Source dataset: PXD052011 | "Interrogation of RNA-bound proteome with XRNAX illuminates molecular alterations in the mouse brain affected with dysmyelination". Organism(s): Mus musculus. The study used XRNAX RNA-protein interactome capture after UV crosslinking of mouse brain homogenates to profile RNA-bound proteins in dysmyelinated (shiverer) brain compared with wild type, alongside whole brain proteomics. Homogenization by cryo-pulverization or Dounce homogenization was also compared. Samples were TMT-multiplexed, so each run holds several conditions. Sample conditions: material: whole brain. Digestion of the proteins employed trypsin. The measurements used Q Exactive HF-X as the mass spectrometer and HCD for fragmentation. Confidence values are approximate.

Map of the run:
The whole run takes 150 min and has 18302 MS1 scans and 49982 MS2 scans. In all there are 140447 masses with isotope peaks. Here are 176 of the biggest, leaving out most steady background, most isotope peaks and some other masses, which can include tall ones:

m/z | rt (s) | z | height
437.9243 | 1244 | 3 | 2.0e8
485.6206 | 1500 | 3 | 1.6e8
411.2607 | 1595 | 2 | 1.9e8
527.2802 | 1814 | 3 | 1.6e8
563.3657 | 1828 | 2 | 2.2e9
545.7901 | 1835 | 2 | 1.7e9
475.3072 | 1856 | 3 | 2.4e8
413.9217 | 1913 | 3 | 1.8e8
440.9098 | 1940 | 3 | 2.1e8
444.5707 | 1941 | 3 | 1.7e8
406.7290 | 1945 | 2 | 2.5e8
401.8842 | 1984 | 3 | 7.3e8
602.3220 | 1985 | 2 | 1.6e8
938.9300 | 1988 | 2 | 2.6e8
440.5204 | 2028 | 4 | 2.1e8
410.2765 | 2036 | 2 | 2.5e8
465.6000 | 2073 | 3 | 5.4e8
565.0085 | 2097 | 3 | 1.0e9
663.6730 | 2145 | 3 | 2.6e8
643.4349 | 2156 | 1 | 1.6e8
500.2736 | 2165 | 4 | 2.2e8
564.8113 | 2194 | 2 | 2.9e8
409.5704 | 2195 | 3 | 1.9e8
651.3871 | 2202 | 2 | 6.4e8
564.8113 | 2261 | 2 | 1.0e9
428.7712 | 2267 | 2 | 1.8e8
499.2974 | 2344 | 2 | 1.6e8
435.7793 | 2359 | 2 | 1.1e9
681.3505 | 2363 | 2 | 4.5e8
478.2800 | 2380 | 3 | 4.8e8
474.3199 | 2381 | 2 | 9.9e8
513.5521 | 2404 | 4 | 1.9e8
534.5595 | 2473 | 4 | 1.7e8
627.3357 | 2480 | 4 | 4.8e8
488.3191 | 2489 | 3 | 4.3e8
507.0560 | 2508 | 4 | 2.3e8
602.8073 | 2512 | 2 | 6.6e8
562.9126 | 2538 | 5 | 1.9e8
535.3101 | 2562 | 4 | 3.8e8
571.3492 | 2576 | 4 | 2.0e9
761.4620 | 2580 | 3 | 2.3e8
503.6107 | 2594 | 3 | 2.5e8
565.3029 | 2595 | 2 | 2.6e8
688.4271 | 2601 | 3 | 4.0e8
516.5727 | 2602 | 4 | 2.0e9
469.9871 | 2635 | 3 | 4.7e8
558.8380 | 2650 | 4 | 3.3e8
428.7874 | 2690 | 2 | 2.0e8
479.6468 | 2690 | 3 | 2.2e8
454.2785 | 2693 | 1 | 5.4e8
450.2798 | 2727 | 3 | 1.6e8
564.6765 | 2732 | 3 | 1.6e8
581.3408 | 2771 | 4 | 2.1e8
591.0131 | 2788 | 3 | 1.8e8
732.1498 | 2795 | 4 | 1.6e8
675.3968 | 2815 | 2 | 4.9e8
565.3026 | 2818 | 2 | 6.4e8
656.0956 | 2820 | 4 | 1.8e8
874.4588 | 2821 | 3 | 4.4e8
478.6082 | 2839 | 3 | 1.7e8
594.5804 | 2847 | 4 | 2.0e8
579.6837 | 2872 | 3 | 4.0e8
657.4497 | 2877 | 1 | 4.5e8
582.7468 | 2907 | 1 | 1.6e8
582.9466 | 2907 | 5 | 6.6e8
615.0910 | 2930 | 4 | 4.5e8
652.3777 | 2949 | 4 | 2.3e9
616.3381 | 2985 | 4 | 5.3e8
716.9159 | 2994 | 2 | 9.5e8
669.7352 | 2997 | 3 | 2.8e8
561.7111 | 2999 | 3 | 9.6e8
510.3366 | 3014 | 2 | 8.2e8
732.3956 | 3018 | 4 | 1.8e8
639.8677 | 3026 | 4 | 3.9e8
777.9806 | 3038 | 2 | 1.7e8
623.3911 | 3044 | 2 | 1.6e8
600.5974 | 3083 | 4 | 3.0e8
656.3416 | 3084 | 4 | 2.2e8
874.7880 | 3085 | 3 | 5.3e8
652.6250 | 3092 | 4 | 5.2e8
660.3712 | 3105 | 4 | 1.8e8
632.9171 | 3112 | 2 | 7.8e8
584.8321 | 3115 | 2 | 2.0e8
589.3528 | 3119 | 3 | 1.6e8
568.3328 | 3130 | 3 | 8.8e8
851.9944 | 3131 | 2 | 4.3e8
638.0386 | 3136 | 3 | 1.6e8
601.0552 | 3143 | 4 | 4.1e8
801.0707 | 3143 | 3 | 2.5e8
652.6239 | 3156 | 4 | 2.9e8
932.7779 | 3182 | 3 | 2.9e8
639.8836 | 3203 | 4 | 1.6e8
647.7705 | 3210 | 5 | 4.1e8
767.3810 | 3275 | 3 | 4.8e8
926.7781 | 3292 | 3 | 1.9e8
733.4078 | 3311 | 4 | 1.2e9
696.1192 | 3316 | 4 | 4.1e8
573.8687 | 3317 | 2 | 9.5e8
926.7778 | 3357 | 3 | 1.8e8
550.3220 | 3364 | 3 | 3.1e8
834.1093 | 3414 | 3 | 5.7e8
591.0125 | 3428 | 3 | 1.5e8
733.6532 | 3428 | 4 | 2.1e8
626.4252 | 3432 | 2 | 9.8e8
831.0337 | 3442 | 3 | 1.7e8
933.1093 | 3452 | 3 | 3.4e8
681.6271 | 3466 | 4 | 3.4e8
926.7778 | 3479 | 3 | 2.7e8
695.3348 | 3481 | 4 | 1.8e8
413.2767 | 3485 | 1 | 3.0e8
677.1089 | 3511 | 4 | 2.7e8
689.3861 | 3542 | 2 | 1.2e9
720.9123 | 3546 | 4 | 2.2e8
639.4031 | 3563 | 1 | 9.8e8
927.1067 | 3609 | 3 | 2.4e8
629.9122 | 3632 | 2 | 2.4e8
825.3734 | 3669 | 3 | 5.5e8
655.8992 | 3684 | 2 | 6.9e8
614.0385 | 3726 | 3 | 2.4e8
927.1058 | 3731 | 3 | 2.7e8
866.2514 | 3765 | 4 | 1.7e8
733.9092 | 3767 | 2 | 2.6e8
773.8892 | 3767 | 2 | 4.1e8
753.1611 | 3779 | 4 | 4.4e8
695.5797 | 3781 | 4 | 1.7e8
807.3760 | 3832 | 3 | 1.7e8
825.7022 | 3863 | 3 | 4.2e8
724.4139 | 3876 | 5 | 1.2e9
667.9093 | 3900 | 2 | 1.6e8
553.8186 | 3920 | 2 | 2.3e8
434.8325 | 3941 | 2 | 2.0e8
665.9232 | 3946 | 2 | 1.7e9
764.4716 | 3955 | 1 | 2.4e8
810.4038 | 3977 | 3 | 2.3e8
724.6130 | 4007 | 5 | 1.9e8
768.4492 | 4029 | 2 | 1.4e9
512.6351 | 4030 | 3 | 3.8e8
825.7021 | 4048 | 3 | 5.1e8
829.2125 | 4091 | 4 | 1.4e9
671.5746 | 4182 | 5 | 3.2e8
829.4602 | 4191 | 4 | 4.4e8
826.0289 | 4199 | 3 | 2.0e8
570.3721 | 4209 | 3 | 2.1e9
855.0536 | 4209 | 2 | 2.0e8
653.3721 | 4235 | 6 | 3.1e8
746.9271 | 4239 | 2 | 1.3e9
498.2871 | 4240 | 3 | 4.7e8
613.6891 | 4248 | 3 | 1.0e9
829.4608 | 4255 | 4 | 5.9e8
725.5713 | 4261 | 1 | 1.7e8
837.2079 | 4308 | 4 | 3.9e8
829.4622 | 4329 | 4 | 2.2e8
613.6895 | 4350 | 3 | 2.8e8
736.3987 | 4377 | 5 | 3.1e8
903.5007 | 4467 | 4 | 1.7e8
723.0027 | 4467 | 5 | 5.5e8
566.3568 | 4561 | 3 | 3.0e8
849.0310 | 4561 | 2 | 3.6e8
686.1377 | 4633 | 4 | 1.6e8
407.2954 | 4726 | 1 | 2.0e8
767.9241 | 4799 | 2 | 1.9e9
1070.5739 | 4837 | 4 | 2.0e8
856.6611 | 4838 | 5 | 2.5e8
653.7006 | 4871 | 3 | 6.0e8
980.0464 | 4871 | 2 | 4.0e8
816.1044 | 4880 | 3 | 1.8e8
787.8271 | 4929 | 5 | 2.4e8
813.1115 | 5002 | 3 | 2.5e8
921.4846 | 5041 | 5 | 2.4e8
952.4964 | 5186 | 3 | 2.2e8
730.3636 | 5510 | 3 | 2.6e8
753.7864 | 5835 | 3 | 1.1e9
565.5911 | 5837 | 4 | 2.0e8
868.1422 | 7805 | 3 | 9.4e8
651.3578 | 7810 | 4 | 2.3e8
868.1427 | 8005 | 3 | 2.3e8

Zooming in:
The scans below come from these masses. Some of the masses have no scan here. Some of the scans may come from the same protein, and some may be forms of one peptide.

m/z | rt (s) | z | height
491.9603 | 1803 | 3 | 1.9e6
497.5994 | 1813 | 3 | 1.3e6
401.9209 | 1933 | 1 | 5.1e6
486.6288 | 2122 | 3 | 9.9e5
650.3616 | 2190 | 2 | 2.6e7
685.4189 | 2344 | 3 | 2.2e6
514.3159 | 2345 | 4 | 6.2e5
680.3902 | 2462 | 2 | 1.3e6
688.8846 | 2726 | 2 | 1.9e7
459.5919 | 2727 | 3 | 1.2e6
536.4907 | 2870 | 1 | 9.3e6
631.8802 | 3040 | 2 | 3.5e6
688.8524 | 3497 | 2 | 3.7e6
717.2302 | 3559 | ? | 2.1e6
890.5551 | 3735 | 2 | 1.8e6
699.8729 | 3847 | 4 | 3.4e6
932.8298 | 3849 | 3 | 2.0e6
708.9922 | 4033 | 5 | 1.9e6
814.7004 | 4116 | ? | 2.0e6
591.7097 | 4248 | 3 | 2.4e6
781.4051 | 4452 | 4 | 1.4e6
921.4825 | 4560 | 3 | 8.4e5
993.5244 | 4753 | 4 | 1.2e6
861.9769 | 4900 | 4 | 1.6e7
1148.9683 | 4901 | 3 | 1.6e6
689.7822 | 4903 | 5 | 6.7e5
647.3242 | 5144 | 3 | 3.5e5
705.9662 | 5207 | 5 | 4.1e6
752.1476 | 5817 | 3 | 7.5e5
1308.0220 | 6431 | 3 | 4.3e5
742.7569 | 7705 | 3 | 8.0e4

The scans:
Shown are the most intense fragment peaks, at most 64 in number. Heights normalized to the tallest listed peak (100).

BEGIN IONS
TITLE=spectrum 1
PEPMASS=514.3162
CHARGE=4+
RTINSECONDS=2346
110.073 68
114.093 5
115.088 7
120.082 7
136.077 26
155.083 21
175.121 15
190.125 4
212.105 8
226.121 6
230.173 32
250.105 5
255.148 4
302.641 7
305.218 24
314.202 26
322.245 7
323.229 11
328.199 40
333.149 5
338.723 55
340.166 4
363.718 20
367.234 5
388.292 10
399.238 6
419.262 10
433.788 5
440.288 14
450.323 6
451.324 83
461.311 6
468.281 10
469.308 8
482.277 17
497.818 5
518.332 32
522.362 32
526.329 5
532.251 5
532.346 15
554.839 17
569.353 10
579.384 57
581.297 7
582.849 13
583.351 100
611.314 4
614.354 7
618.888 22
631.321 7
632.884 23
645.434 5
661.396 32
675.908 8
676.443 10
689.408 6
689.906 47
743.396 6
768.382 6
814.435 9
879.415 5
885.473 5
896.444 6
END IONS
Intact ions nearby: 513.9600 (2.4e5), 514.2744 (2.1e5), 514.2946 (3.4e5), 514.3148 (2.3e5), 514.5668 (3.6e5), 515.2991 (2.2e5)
Peaks accounted for: y_1 +K[+304.2071] at 451.324; y_2 +A at 522.362; y_3 +G at 579.384; y_4 +P at 676.443; y_4^2 at 338.723; y_5^2 +G at 367.234; b_2^2 +[+304.2071]-K[+304.2071]E at 433.788; b_3^2 +A at 469.308; b_4^2 +G at 497.818; b_5^2 +G at 526.329; b_6^2 +G at 554.839; b_7^2 +G at 583.351; b_8^2 +V at 632.884; b_9^2 +G at 661.396; b_10^2 +G at 689.906; GP internal at 155.083; GGP internal at 212.105; PGA internal at 226.121; whole tag at 305.218
Peptide: [+304.2071]-K[+304.2071]EAGGGGVGGPGAK[+304.2071]
ID confidence: 99%
From: SERPINE1 mRNA-binding protein 1 (Serbp1, Q9CY58)

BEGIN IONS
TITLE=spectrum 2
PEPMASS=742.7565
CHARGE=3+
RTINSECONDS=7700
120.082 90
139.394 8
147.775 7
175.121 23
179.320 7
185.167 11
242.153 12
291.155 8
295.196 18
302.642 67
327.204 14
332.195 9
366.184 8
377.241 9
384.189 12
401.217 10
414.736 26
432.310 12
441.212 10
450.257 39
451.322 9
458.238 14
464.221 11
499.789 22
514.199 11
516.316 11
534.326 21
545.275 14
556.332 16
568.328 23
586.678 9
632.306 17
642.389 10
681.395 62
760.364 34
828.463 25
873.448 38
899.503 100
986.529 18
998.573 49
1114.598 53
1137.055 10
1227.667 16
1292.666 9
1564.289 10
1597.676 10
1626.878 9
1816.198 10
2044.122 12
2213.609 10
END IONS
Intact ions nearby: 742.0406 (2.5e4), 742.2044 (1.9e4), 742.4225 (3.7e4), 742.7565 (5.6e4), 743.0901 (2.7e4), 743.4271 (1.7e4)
Peaks accounted for: y_1 +R at 175.121; y_3 +PE at 401.217; y_4 +G at 458.238; y_5 +S at 545.275; y_6 +S at 632.306; y_7 +Q at 760.364; y_8 +L at 873.448; y_9 +L at 986.529; y_11 +GA at 1114.598; y_12 +I at 1227.667; b_2 +[+304.2071]-QT at 534.326; b_3 +F at 681.395; b_4 +F at 828.463; b_5 +A at 899.503; b_6 +V at 998.573; y_3-NH3 at 384.189; y_4-NH3 at 441.212; b_2-H2O at 516.316; LQ internal at 242.153; FFA internal at 366.184; F immonium at 120.082
Peptide: [+304.2071]-QTFFAVIGALLQSSGPER selected as M+1
ID confidence: 99%
From: Large ribosomal subunit protein mL44 (Mrpl44, Q9CY73)

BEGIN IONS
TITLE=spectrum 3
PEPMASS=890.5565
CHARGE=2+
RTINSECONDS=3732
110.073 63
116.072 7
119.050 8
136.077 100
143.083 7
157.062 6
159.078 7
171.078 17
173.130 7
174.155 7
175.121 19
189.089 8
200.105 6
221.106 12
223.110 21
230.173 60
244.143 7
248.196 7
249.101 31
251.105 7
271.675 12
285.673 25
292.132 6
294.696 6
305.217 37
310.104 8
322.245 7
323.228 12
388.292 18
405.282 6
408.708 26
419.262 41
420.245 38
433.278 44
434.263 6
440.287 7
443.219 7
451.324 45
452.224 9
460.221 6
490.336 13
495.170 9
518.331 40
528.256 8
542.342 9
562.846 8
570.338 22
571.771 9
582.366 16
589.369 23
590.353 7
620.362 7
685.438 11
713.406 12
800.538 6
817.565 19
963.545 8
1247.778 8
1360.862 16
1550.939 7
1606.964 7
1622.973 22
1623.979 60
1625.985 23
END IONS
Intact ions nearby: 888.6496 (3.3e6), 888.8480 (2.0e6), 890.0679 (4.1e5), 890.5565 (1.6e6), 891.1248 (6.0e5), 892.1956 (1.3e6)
Peaks accounted for: y_1 +R at 175.121; y_4 +PLK[+304.2071] at 817.565; y_8 at 1247.778; y_9 +I at 1360.862; b_1 +[+304.2071]-D at 420.245; b_3 +IS at 620.362; b_6 +TLE at 963.545; y_4-NH3 at 800.538; whole tag at 305.217
Peptide: [+304.2071]-DISTLEPLK[+304.2071]R
ID confidence: 90%
From: Acidic leucine-rich nuclear phosphoprotein 32 family member B (Anp32b, Q9EST5)

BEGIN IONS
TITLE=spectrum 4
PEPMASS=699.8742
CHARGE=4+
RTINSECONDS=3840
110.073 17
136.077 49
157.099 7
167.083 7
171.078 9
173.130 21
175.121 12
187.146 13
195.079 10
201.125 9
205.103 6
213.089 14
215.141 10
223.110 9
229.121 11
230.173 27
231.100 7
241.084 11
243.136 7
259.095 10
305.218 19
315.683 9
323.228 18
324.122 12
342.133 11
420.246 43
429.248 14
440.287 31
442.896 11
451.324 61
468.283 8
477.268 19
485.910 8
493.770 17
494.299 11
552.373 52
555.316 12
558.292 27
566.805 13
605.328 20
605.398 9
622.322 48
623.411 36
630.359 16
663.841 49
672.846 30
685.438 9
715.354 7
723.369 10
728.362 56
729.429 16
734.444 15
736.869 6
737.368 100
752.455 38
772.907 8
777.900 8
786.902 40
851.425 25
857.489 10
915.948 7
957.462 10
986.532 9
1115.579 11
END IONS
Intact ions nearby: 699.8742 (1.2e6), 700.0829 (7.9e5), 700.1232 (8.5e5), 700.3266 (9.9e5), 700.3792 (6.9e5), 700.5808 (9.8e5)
Peaks accounted for: y_1 +K[+304.2071] at 451.324; y_2 +T at 552.373; y_3 +A at 623.411; y_4 +E at 752.455; b_3 +[+304.2071]-TSH at 630.359; b_3^2 at 315.683; b_4 +V at 729.429; b_5 +Q at 857.489; b_5^2 at 429.248; b_6 +E at 986.532; b_6^2 at 493.770; b_7 +E at 1115.579; b_7^2 at 558.292; b_8^2 +Q at 622.322; b_9^2 +T at 672.846; b_10^2 +E at 737.368; b_11^2 +V at 786.902; b_12^2 +E at 851.425; b_13^2 +E at 915.948; y_3-H2O at 605.398; y_4-H2O at 734.444; b_5-H2O^2 at 420.246; b_9-H2O^2 at 663.841; b_10-H2O^2 at 728.362; b_11-H2O^2 at 777.900; b_14-H2O^2 at 957.462; TI-CO internal at 187.146; EV-CO internal at 201.125; TE-H2O internal at 213.089; TI internal at 215.141; EV internal at 229.121; TE internal at 231.100; EE-H2O internal at 241.084; IE internal at 243.136; EE internal at 259.095; H immonium at 110.073; whole tag at 305.218
Peptide: [+304.2071]-TSHVQEEQTEVEETIEATK[+304.2071]
ID confidence: 99%
From: Neurofilament light polypeptide (Nefl, P08551)

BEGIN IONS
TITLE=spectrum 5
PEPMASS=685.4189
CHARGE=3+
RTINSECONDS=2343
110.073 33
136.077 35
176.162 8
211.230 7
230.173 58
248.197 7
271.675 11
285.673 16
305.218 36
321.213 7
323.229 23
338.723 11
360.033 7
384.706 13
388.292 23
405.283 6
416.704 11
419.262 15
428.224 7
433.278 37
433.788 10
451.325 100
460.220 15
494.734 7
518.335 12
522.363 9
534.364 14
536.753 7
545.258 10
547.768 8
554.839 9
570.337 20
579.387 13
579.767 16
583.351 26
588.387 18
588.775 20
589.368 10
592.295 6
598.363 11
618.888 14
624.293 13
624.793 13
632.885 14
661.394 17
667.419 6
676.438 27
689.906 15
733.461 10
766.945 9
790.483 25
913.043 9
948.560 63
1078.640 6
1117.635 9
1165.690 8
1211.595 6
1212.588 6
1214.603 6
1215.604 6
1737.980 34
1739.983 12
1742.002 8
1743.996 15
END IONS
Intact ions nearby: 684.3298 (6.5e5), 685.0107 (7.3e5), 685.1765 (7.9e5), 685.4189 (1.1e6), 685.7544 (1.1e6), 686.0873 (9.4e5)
The same neutral mass as scan 1, in a different charge state and at about the same time. Shared peaks include that scan's b_8^2, b_9^2, b_10^2, y_1, y_2, y_3, y_4 and y_4^2.
Peaks accounted for: y_1 +K[+304.2071] at 451.325; y_2 +A at 522.363; y_3 +G at 579.387; y_4 +P at 676.438; y_4^2 at 338.723; y_5 +G at 733.461; y_6 +G at 790.483; y_11 at 1117.635; b_2^2 +[+304.2071]-K[+304.2071]E at 433.788; b_6^2 at 554.839; b_7 +G at 1165.690; b_7^2 at 583.351; b_8^2 +V at 632.885; b_9^2 +G at 661.394; b_10^2 +G at 689.906; b_12^2 +PG at 766.945; whole tag at 305.218
Peptide: [+304.2071]-K[+304.2071]EAGGGGVGGPGAK[+304.2071]
ID confidence: 99%
From: SERPINE1 mRNA-binding protein 1 (Serbp1, Q9CY58)

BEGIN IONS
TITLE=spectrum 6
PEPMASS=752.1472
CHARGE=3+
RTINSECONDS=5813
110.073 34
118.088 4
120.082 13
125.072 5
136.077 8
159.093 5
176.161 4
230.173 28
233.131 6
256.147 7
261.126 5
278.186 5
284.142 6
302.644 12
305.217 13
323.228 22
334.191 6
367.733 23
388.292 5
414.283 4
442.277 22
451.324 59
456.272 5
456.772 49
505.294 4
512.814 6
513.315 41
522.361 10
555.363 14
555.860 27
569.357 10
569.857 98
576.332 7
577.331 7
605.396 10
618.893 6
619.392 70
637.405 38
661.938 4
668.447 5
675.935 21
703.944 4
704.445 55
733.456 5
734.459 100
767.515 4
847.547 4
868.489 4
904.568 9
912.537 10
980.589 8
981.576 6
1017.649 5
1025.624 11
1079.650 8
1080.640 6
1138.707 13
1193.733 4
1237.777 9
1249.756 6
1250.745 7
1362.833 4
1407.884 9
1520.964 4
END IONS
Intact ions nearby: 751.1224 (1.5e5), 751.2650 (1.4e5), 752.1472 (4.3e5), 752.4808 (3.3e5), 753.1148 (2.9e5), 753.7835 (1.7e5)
Peaks accounted for: no assignments
Peptide: no peptide assigned

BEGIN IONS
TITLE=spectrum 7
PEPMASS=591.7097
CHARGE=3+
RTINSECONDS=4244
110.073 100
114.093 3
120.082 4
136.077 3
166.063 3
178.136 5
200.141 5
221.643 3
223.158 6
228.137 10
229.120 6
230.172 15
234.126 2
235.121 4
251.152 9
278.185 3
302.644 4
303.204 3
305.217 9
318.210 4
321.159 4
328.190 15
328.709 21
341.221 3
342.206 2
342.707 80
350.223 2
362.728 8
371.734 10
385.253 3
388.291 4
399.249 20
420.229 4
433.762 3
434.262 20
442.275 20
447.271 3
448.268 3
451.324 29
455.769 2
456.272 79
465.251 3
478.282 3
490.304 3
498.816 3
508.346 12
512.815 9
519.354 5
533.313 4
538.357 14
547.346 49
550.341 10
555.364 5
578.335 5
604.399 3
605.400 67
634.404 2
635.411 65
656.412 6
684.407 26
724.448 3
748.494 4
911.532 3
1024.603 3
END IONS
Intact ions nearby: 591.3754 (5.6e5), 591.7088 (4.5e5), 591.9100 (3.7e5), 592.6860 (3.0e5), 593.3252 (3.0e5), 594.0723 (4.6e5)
Peaks accounted for: y_1 +K[+304.2071] at 451.324; y_2 +S at 538.357; y_3 +P at 635.411; y_3^2 at 318.210; y_4 +I at 748.494; b_1 +[+304.2071]-E at 434.262; b_2 +L at 547.346; b_3 +H at 684.407; b_3^2 at 342.707; b_4^2 +I at 399.249; b_5 +N at 911.532; b_5^2 at 456.272; b_6^2 +L at 512.815; a_2 at 519.354; a_3 at 656.412; IN-CO internal at 200.141; LH-CO internal at 223.158; IN internal at 228.137; LH internal at 251.152; INL internal at 341.221; LHIN internal at 478.282; H immonium at 110.073; whole tag at 305.217
Peptide: [+304.2071]-ELHINLIPSK[+304.2071] selected as M+1
ID confidence: 90%
Other possibilities: [+304.2071]-HLLENLNALK[+304.2071] (confidence 5%)
Another sequence also explains some of the peaks.
From: Heat shock protein HSP 90-alpha (Hsp90aa1, P07901)

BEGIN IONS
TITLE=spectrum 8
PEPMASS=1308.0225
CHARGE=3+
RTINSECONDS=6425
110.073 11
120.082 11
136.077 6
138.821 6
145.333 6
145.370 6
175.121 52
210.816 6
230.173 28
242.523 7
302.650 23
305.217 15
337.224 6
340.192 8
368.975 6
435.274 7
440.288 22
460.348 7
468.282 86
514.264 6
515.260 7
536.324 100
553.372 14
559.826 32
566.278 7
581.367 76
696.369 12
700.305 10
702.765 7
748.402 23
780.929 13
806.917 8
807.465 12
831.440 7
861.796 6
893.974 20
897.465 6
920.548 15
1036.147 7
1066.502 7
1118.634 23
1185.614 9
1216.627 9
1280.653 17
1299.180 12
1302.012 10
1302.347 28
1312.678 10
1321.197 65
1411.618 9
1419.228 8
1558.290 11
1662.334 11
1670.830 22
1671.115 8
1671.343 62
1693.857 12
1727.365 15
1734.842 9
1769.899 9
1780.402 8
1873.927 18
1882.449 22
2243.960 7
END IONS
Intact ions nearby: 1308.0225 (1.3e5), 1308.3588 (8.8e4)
Peaks accounted for: y_1 +R at 175.121; y_3 +FI at 435.274; y_4 +T at 536.324; y_6 +PD at 748.402; y_9 +ITR at 1118.634; y_9^2 at 559.826; y_13^2 at 780.929; y_15^2 +PE at 893.974; y_20^2 at 1185.614; y_23^2 +GLT at 1321.197; y_29^2 at 1670.830; y_30^2 +L at 1727.365; b_1 +[+304.2071]-Y at 468.282; b_2 +L at 581.367; b_4 +PE at 807.465; b_5 +I at 920.548; b_8 +MND at 1280.653; b_30^2 at 1873.927; y_10-NH3 at 1216.627; y_15-NH3 at 1769.899; y_23-NH3^2 at 1312.678; y_29-NH3^2 at 1662.334; a_1 at 440.288; a_2 at 553.372; precursor-NH3^3 at 1302.012; PEIMND internal at 700.305; F immonium at 120.082; Y immonium at 136.077; whole tag at 305.217; precursor-NH3^3 13C at 1302.347; y_29^2 13C at 1671.343
Peptide: [+304.2071]-YLPEIMNDGLTNQINNPEVEVDITRPDTFIR selected as M+1
ID confidence: 90%
From: Glypican-6 (Gpc6, Q9R087)

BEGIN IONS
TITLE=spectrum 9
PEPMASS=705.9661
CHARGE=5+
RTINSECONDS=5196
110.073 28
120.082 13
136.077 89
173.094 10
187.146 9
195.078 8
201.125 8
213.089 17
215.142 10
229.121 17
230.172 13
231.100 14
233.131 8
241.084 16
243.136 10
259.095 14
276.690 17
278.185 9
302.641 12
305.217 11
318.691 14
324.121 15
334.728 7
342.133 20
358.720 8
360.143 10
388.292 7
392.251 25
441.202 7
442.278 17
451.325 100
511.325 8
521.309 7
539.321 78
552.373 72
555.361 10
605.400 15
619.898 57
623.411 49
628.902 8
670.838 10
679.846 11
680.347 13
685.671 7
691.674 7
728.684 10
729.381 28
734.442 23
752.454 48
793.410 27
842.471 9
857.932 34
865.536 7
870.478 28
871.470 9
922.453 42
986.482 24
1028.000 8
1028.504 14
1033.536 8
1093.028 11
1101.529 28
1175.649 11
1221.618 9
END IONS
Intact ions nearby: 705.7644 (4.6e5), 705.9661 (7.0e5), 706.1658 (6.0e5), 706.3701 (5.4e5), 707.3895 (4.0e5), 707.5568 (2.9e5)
Peaks accounted for: y_1 +K[+304.2071] at 451.325; y_2 +T at 552.373; y_2^2 at 276.690; y_3 +A at 623.411; y_4 +E at 752.454; y_5 +I at 865.536; b_1 +[+304.2071]-S at 392.251; b_2 +F at 539.321; b_5 +PAY at 870.478; b_6 +Y at 1033.536; b_8 +TS at 1221.618; b_9^2 +H at 679.846; b_10^2 +V at 729.381; b_11^2 +Q at 793.410; b_12^2 +E at 857.932; b_13^2 +E at 922.453; b_14^2 +Q at 986.482; b_16^2 +TE at 1101.529; y_3-H2O at 605.400; y_4-H2O at 734.442; b_2-H2O at 521.309; b_9-H2O^2 at 670.838; b_15-H2O^2 at 1028.000; b_15-NH3^2 at 1028.504; a_2 at 511.325; AT internal at 173.094; TI-CO internal at 187.146; EV-CO internal at 201.125; TE-H2O internal at 213.089; TI internal at 215.142; EV internal at 229.121; TE internal at 231.100; EE-H2O internal at 241.084; IE internal at 243.136; EE internal at 259.095; EET-H2O internal at 342.133; EET internal at 360.143; H immonium at 110.073; F immonium at 120.082; Y immonium at 136.077; whole tag at 305.217; b_9^2 13C at 680.347
Peptide: [+304.2071]-SFPAYYTSHVQEEQTEVEETIEATK[+304.2071] selected as M+1
ID confidence: 99%
From: Neurofilament light polypeptide (Nefl, P08551)

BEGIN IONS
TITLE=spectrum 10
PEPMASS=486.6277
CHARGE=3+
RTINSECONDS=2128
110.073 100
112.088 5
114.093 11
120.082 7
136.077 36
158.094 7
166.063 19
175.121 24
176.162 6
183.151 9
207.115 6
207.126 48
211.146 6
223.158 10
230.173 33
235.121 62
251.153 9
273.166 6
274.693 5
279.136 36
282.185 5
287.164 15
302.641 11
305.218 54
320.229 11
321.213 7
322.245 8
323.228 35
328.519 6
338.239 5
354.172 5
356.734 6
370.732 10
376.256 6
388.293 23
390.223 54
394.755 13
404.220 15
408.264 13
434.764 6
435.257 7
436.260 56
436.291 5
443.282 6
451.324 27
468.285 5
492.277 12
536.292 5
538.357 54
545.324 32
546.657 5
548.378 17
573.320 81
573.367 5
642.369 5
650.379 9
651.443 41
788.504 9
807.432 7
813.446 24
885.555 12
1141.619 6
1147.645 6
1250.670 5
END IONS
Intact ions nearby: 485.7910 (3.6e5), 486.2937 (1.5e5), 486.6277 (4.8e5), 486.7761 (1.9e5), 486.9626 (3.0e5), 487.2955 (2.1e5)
Peaks accounted for: y_1 +K[+304.2071] at 451.324; y_2 +S at 538.357; y_3 +L at 651.443; y_4 +H at 788.504; y_4^2 at 394.755; y_5 +P at 885.555; y_5^2 at 443.282; b_1 +[+304.2071]-M at 436.260; b_2 +H at 573.320; b_2^2 at 287.164; b_4 +PH at 807.432; b_4^2 at 404.220; y_5-NH3^2 at 434.764; a_1 at 408.264; a_2 at 545.324; HP-CO internal at 207.126; HL-CO internal at 223.158; HP internal at 235.121; HL internal at 251.153; H immonium at 110.073; whole tag at 305.218
Peptide: [+304.2071]-MHPHLSK[+304.2071]
ID confidence: 99%
From: RNA-binding protein with serine-rich domain 1 (Rnps1, Q99M28)

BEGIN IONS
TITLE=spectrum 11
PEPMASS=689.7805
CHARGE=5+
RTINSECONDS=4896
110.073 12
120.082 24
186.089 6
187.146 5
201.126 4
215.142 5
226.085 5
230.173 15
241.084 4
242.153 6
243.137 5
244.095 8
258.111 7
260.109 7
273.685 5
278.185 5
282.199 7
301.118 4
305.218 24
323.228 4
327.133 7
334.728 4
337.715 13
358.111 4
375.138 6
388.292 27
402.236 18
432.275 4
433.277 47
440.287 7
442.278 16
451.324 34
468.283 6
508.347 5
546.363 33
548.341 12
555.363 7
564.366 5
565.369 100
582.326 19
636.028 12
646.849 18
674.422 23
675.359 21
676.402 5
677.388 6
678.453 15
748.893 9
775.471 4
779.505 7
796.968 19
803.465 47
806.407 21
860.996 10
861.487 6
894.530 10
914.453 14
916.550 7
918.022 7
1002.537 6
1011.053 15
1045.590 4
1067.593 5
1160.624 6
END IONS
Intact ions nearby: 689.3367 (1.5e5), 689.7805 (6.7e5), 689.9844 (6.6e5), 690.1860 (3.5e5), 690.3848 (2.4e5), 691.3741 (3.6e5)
Peaks accounted for: y_1 +K[+304.2071] at 451.324; y_2 +N at 565.369; y_3 +I at 678.453; y_4 +T at 779.505; y_5 +D at 894.530; b_1 +[+304.2071]-Q at 433.277; b_2 +L at 546.363; b_3 +Q at 674.422; b_4 +E at 803.465; b_5 +L at 916.550; b_6 +E at 1045.590; b_7 +D at 1160.624; b_8^2 +K[+304.2071] at 796.968; b_9^2 +Q at 860.996; b_10^2 +N at 918.022; b_12^2 +AD at 1011.053; b_13^2 +I at 1067.593; y_2-NH3 at 548.341; b_12-NH3^2 at 1002.537; a_4 at 775.471; NA internal at 186.089; TI-CO internal at 187.146; IS internal at 201.126; TI internal at 215.142; LQ internal at 242.153; EL internal at 243.137; QD internal at 244.095; QE internal at 258.111; MQ internal at 260.109; NAD internal at 301.118; MQD internal at 375.138; DK[+304.2071]Q internal at 676.402; EDK[+304.2071] internal at 677.388; whole tag at 305.218
Peptide: [+304.2071]-QLQELEDK[+304.2071]QNADISAMQDTINK[+304.2071]
ID confidence: 99%
From: Neurofilament light polypeptide (Nefl, P08551)

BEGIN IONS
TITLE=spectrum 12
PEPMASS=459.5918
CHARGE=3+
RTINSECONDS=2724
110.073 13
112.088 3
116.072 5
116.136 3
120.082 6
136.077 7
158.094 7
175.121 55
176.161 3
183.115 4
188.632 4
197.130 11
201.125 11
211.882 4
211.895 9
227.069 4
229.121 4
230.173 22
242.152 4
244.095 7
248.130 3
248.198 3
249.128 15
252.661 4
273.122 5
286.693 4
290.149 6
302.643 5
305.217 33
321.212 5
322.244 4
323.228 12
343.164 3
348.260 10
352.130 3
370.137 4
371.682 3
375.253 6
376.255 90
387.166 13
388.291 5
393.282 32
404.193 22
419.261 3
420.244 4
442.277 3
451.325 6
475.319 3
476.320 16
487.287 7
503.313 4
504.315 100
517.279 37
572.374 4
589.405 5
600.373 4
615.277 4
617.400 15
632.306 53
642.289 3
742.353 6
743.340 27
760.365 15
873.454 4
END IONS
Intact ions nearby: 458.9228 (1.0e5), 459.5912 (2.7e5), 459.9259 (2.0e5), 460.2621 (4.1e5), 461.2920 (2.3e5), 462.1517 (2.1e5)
Peaks accounted for: y_1 +R at 175.121; y_2 +D at 290.149; y_3 +N at 404.193; y_4 +L at 517.279; y_5 +D at 632.306; y_6 +Q at 760.365; y_7 +L at 873.454; b_1 +[+304.2071]-A at 376.255; b_2 +Q at 504.315; b_3 +L at 617.400; y_1-NH3 at 158.094; y_2-NH3 at 273.122; y_3-NH3 at 387.166; y_5-NH3 at 615.277; y_6-H2O at 742.353; y_6-NH3 at 743.340; y_6-H2O^2 at 371.682; b_2-NH3 at 487.287; b_3-NH3 at 600.373; a_1 at 348.260; a_2 at 476.320; a_3 at 589.405; DL-CO internal at 201.125; DL internal at 229.121; QL internal at 242.152; QD internal at 244.095; DLN internal at 343.164; R-NH3 immonium at 112.088; whole tag at 305.217
Peptide: [+304.2071]-AQLQDLNDR
ID confidence: 99%
From: Neurofilament light polypeptide (Nefl, P08551)

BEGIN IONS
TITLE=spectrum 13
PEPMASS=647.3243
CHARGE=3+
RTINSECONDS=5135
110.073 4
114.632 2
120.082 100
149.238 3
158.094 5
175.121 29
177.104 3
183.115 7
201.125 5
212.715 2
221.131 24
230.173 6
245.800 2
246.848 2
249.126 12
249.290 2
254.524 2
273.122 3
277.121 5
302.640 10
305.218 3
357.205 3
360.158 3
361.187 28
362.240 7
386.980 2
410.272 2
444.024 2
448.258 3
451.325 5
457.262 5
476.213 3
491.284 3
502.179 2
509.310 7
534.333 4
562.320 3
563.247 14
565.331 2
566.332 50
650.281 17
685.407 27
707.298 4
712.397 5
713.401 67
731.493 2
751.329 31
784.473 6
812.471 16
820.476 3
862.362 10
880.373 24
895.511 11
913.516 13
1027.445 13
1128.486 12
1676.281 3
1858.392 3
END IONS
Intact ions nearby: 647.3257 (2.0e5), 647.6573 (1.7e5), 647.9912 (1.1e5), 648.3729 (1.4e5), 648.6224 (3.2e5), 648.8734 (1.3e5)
Peaks accounted for: y_1 +R at 175.121; y_3 +AD at 361.187; y_4 +D at 476.213; y_5 +S at 563.247; y_6 +S at 650.281; y_7 +T at 751.329; y_8 +E at 880.373; y_9 +F at 1027.445; y_10 +T at 1128.486; b_1 +[+304.2071]-G at 362.240; b_2 +F at 509.310; b_3 +G at 566.332; b_4 +F at 713.401; b_5 +V at 812.471; b_6 +T at 913.516; y_1-NH3 at 158.094; y_2-NH3 at 273.122; y_8-H2O at 862.362; b_6-H2O at 895.511; a_4 at 685.407; a_5 at 784.473; VT-H2O internal at 183.115; VT internal at 201.125; TF-CO internal at 221.131; TF internal at 249.126; FE internal at 277.121; F immonium at 120.082; whole tag at 305.218
Peptide: [+304.2071]-GFGFVTFETSSDADR
ID confidence: 99%
From: RNA binding protein fox-1 homolog 3 (Rbfox3, Q8BIF2)

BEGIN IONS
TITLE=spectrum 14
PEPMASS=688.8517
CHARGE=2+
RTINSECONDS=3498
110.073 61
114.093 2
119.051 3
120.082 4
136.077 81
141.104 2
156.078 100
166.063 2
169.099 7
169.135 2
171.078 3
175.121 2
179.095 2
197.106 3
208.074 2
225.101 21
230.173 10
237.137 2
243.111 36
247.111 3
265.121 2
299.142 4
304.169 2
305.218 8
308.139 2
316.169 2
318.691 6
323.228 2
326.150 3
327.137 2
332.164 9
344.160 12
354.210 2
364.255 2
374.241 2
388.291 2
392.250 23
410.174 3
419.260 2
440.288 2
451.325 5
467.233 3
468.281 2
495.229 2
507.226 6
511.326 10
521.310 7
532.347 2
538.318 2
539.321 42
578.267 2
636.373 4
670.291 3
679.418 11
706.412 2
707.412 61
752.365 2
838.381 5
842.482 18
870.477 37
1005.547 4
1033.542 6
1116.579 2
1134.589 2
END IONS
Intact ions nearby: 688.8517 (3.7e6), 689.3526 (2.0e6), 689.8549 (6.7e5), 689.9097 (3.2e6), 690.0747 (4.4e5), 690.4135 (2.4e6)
Peaks accounted for: y_1 +H at 156.078; y_2 +S at 243.111; y_3 +T at 344.160; y_4 +Y at 507.226; y_5 +Y at 670.291; y_7 +PA at 838.381; b_1 +[+304.2071]-S at 392.250; b_2 +F at 539.321; b_3 +P at 636.373; b_4 +A at 707.412; b_5 +Y at 870.477; b_6 +Y at 1033.542; b_7 +T at 1134.589; y_2-H2O at 225.101; y_3-H2O at 326.150; b_2-H2O at 521.310; b_7-H2O at 1116.579; a_1 at 364.255; a_2 at 511.326; a_4 at 679.418; a_5 at 842.482; a_6 at 1005.547; PA-CO internal at 141.104; PA internal at 169.099; YT-H2O internal at 247.111; YT internal at 265.121; YY-CO internal at 299.142; FPA internal at 316.169; YY internal at 327.137; PAY internal at 332.164; PAYY internal at 495.229; H immonium at 110.073; F immonium at 120.082; Y immonium at 136.077; whole tag at 305.218
Peptide: [+304.2071]-SFPAYYTSH
ID confidence: 99%
From: Neurofilament light polypeptide (Nefl, P08551)

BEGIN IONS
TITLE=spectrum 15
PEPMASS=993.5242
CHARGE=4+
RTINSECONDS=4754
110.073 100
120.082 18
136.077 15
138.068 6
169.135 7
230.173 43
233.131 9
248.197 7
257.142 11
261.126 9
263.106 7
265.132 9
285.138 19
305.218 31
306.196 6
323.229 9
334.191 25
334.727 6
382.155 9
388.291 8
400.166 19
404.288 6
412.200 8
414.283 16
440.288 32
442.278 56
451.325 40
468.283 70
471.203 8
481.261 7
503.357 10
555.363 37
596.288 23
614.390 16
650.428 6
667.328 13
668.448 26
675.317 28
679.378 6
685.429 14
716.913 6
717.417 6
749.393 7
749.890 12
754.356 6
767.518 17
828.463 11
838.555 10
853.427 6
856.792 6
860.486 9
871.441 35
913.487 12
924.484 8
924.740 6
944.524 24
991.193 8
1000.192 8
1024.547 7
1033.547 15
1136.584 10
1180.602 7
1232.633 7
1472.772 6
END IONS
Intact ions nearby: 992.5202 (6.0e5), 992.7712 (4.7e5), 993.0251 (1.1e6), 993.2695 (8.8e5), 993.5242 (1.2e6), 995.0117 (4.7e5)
Peaks accounted for: no assignments
Peptide: no confident match

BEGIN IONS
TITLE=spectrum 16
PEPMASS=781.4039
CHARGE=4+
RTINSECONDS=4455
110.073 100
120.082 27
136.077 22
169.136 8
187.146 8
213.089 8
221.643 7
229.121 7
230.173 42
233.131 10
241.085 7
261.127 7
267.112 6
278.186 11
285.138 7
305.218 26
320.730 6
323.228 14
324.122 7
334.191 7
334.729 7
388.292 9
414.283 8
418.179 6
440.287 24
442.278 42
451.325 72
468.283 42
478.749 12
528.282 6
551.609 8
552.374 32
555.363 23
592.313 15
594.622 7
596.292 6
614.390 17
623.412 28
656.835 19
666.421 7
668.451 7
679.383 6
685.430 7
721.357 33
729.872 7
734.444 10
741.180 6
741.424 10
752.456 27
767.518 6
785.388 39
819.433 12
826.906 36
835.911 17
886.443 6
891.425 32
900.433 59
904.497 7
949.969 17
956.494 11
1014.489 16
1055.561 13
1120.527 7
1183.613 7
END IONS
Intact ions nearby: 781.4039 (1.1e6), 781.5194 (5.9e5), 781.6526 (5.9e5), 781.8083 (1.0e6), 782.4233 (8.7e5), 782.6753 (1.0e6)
Compared with scan 4, the neutral mass is about 326.12 Da heavier. Shared peaks include that scan's y_1, y_2, y_3 and y_4. Moved by the same mass, divided by the ion's charge: that scan's b_3 to 956.494 (b_5 here), b_3^2 to 478.749 (b_5^2 here), b_4 to 1055.561 (b_6 here), b_5 to 1183.613 (b_7 here), b_5^2 to 592.313 (b_7^2 here).
Peaks accounted for: y_1 +K[+304.2071] at 451.325; y_2 +T at 552.374; y_3 +A at 623.412; y_4 +E at 752.456; b_1 +[+304.2071]-Y at 468.283; b_4 +YTS at 819.433; b_5 +H at 956.494; b_5^2 at 478.749; b_6 +V at 1055.561; b_6^2 at 528.282; b_7 +Q at 1183.613; b_7^2 at 592.313; b_8^2 +E at 656.835; b_9^2 +E at 721.357; b_10^2 +Q at 785.388; b_11^2 +T at 835.911; b_12^2 +E at 900.433; b_13^2 +V at 949.969; b_14^2 +E at 1014.489; y_4-H2O at 734.444; b_11-H2O^2 at 826.906; b_12-H2O^2 at 891.425; b_16-H2O^2 at 1120.527; a_1 at 440.287; EV internal at 229.121; H immonium at 110.073; Y immonium at 136.077; whole tag at 305.218
Peptide: [+304.2071]-YYTSHVQEEQTEVEETIEATK[+304.2071]
ID confidence: 99%
From: Neurofilament light polypeptide (Nefl, P08551)

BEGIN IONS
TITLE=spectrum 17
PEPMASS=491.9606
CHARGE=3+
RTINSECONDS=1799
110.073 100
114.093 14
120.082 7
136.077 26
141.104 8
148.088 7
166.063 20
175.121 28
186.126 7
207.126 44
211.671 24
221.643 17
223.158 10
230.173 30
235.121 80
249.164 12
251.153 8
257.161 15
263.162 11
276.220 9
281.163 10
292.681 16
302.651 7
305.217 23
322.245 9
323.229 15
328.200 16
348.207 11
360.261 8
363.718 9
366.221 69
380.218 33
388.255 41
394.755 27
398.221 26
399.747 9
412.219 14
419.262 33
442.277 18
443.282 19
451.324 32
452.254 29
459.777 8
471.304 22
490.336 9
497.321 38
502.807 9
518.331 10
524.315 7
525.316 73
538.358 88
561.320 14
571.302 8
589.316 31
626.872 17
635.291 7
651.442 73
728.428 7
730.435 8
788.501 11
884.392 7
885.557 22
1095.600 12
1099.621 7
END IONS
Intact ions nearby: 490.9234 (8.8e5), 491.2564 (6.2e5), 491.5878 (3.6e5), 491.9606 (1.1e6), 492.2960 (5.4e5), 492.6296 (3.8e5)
Relative to scan 10, this peptide measures about 16.00 Da heavier. The peaks in common include that scan's y_1, y_2, y_3, y_4, y_4^2, y_5 and y_5^2. Shifted by that mass, divided by the ion's charge: that scan's b_1 to 452.254, b_2 to 589.316, b_4^2 to 412.219.
Peaks accounted for: y_1 +K[+304.2071] at 451.324; y_2 +S at 538.358; y_3 +L at 651.442; y_4 +H at 788.501; y_4^2 at 394.755; y_5 +P at 885.557; y_5^2 at 443.282; b_1 +[+304.2071]-M[+15.9949] at 452.254; b_2 +H at 589.316; b_4^2 +PH at 412.219; y_6-H2O^2 at 502.807; b_2-CH4SO at 525.316; b_2-H2O at 571.302; a_2 at 561.320; PHL internal at 348.207; H immonium at 110.073; whole tag at 305.217
Peptide: [+304.2071]-M[+15.9949]HPHLSK[+304.2071]
ID confidence: 99%
From: RNA-binding protein with serine-rich domain 1 (Rnps1, Q99M28)

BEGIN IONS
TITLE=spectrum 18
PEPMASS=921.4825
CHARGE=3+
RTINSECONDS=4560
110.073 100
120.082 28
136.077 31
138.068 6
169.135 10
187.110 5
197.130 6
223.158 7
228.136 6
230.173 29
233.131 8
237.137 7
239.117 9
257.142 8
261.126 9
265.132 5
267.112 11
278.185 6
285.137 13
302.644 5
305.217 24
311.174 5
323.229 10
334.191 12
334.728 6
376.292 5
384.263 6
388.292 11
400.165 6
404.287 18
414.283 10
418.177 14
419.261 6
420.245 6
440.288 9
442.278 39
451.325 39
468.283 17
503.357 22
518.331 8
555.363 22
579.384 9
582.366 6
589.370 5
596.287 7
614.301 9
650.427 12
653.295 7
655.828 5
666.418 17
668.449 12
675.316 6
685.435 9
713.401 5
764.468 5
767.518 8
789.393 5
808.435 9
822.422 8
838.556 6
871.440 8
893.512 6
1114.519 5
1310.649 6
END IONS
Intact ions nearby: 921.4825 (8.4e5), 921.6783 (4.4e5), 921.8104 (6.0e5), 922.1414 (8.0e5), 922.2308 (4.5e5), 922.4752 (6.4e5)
Peaks accounted for: no assignments
Peptide: unknown

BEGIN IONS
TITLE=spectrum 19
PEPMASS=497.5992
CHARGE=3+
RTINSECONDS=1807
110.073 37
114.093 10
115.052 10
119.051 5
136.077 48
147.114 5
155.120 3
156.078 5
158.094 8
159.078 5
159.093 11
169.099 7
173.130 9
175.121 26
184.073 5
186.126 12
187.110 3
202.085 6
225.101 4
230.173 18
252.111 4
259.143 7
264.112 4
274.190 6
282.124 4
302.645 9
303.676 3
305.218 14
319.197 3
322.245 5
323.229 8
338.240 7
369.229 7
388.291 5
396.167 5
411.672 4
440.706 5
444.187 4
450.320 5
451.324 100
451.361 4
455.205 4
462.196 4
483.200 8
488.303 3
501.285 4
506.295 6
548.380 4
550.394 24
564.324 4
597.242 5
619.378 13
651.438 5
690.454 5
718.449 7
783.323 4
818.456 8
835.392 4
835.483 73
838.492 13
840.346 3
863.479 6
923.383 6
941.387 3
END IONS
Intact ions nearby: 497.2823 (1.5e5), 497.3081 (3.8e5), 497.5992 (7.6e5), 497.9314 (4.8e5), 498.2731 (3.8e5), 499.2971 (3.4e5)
Peaks accounted for: y_1 +K[+304.2071] at 451.324; y_2 +V at 550.394; y_3 +T at 651.438; b_2 +GG at 115.052; b_3 +S at 202.085; b_6 +GSH at 483.200; b_7 +N at 597.242; b_8 +W at 783.323; b_9 +G at 840.346; b_10 +T at 941.387; y_4-H2O at 690.454; y_7-H2O^2 at 564.324; b_3-H2O at 184.073; b_9-H2O^2 at 411.672; b_10-H2O at 923.383; b_10-H2O^2 at 462.196; a_6 at 455.205; GSH-H2O internal at 264.112; GSH internal at 282.124; GSHN internal at 396.167; H immonium at 110.073; W immonium at 159.093; whole tag at 305.218
Peptide: GGSGSHNWGTVK[+304.2071]
ID confidence: 99%
From: SERPINE1 mRNA-binding protein 1 (Serbp1, Q9CY58)

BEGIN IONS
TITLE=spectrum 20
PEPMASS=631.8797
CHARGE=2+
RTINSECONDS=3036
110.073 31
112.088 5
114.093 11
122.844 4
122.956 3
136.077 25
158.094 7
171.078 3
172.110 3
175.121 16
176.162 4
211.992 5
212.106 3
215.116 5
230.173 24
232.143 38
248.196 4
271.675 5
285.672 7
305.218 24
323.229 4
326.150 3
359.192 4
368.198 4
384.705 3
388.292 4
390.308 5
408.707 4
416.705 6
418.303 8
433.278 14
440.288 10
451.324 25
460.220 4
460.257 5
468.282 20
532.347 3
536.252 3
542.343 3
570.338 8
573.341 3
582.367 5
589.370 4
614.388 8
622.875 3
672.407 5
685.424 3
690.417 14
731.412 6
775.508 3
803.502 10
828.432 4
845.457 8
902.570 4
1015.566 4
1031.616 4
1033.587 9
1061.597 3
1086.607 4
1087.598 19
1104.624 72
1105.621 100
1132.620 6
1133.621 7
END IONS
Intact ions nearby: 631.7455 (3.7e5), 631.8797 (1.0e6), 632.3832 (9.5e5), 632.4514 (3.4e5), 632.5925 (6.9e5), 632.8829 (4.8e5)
Peaks accounted for: y_1 +R at 175.121; y_2 +G at 232.143; y_4 +VE at 460.257; y_5 +I at 573.341; y_7 +GT at 731.412; y_8 +N at 845.457; b_1 +[+304.2071]-L at 418.303; b_2 +N at 532.347; b_3 +G at 589.370; b_4 +T at 690.417; b_5 +I at 803.502; b_6 +V at 902.570; b_7 +E at 1031.616; y_1-NH3 at 158.094; y_2-NH3 at 215.116; y_8-NH3 at 828.432; b_4-H2O at 672.407; a_1 at 390.308; a_5 at 775.508; precursor-H2O^2 at 622.875; R-NH3 immonium at 112.088; whole tag at 305.218
Peptide: [+304.2071]-LNGTIVEGR
ID confidence: 99%
From: RNA binding protein fox-1 homolog 3 (Rbfox3, Q8BIF2)

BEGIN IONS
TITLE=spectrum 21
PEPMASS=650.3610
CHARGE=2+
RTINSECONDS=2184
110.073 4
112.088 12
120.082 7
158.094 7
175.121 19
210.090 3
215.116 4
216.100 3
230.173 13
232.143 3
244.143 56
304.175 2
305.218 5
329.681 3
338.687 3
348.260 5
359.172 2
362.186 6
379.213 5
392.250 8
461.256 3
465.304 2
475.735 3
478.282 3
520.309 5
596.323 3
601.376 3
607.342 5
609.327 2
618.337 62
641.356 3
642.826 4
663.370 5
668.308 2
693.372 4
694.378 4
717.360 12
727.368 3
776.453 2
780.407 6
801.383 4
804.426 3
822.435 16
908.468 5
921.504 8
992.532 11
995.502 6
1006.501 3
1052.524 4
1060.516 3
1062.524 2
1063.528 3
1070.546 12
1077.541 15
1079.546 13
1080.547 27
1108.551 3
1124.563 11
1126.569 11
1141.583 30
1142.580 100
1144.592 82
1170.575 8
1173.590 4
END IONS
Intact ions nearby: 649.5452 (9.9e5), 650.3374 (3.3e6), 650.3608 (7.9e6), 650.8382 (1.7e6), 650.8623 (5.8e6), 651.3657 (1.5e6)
Peaks accounted for: y_1 +R at 175.121; y_2 +G at 232.143; y_3 +F at 379.213; y_4 +V at 478.282; y_6 +SQ at 693.372; y_7 +S at 780.407; y_8 +Q at 908.468; b_1 +[+304.2071]-S at 392.250; b_2 +Q at 520.309; b_3 +S at 607.342; b_4 +S at 694.378; b_5 +Q at 822.435; b_6 +V at 921.504; y_1-NH3 at 158.094; y_2-NH3 at 215.116; y_3-NH3 at 362.186; y_4-NH3 at 461.256; b_5-H2O at 804.426; precursor-H2O^2 at 641.356; R-NH3 immonium at 112.088; F immonium at 120.082; whole tag at 305.218
Peptide: [+304.2071]-SQSSQVFGR
ID confidence: 99%
From: Neurofilament light polypeptide (Nefl, P08551)

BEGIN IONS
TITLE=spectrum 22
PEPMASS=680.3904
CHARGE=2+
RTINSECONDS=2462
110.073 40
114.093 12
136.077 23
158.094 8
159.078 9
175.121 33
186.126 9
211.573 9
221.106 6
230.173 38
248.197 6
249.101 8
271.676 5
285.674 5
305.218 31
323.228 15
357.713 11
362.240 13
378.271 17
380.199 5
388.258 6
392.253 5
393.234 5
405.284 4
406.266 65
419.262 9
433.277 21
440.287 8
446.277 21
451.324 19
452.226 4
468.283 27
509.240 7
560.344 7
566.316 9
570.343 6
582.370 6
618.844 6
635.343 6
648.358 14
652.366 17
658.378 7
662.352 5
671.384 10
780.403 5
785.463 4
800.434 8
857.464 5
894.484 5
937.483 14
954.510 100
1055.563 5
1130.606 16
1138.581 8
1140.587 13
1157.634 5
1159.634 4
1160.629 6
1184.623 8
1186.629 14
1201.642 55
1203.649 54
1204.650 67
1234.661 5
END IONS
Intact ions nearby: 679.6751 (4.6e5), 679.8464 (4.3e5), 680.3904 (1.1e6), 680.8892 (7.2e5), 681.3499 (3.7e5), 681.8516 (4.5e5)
Peaks accounted for: y_1 +R at 175.121; y_4 +SAL at 446.277; y_8 at 800.434; y_9 +G at 857.464; y_10 +P at 954.510; b_1 +[+304.2071]-T at 406.266; b_3 +PG at 560.344; b_6 +PGA at 785.463; y_1-NH3 at 158.094; y_10-NH3 at 937.483; a_1 at 378.271; precursor-H2O^2 at 671.384; PGPGA internal at 380.199; PGPGAQ[+0.9840] internal at 509.240; whole tag at 305.218
Peptide: [+304.2071]-TPGPGAQ[+0.9840]SALR
ID confidence: 99%
From: Small ribosomal subunit protein uS11 (Rps14, P62264)

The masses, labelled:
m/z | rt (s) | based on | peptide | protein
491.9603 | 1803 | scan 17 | [+304.2071]-M[+15.9949]HPHLSK[+304.2071] | Rnps1
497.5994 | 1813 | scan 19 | GGSGSHNWGTVK[+304.2071] | Serbp1
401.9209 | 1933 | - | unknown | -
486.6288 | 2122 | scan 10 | [+304.2071]-MHPHLSK[+304.2071] | Rnps1
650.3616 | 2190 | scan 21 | [+304.2071]-SQSSQVFGR | Nefl
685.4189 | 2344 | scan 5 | [+304.2071]-K[+304.2071]EAGGGGVGGPGAK[+304.2071] | Serbp1
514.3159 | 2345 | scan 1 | [+304.2071]-K[+304.2071]EAGGGGVGGPGAK[+304.2071] | Serbp1
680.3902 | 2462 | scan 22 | [+304.2071]-TPGPGAQ[+0.9840]SALR | Rps14
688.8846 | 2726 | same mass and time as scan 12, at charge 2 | [+304.2071]-AQLQDLNDR | Nefl
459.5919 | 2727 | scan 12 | [+304.2071]-AQLQDLNDR | Nefl
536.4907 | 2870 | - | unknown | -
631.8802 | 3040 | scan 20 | [+304.2071]-LNGTIVEGR | Rbfox3
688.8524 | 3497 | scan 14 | [+304.2071]-SFPAYYTSH | Nefl
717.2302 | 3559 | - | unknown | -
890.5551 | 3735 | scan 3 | [+304.2071]-DISTLEPLK[+304.2071]R | Anp32b
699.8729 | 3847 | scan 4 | [+304.2071]-TSHVQEEQTEVEETIEATK[+304.2071] | Nefl
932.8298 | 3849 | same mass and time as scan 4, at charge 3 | [+304.2071]-TSHVQEEQTEVEETIEATK[+304.2071] | Nefl
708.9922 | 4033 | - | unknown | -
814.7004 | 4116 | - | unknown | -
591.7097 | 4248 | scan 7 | [+304.2071]-ELHINLIPSK[+304.2071] selected as M+1 | Hsp90aa1
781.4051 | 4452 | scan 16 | [+304.2071]-YYTSHVQEEQTEVEETIEATK[+304.2071] | Nefl
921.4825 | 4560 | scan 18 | unknown | -
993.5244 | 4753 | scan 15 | unknown | -
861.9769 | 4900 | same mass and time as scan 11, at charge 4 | [+304.2071]-QLQELEDK[+304.2071]QNADISAMQDTINK[+304.2071] | Nefl
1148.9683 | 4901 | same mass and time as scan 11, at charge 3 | [+304.2071]-QLQELEDK[+304.2071]QNADISAMQDTINK[+304.2071] | Nefl
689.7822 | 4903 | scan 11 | [+304.2071]-QLQELEDK[+304.2071]QNADISAMQDTINK[+304.2071] | Nefl
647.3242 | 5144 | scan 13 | [+304.2071]-GFGFVTFETSSDADR | Rbfox3
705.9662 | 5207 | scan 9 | [+304.2071]-SFPAYYTSHVQEEQTEVEETIEATK[+304.2071] selected as M+1 | Nefl
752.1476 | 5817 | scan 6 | unknown | -
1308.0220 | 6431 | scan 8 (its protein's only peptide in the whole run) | [+304.2071]-YLPEIMNDGLTNQINNPEVEVDITRPDTFIR selected as M+1 | Gpc6 (rests on one peptide)
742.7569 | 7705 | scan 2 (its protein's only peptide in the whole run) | [+304.2071]-QTFFAVIGALLQSSGPER selected as M+1 | Mrpl44 (rests on one peptide)

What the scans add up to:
- Scans 1, 5 and 19: 2 peptides of SERPINE1 mRNA-binding protein 1 (Serbp1, Q9CY58). These scans cover residues 39-52 and 217-228 of its 407 residues.
- Scans 4, 9, 11, 12, 14, 16 and 21: 7 peptides of Neurofilament light polypeptide (Nefl, P08551). These scans cover residues 92-100, 333-354, 414-422 and 439-463 of its 543 residues.
- Scans 13 and 20: 2 peptides of RNA binding protein fox-1 homolog 3 (Rbfox3, Q8BIF2). These scans cover residues 139-153 and 158-166 of its 374 residues.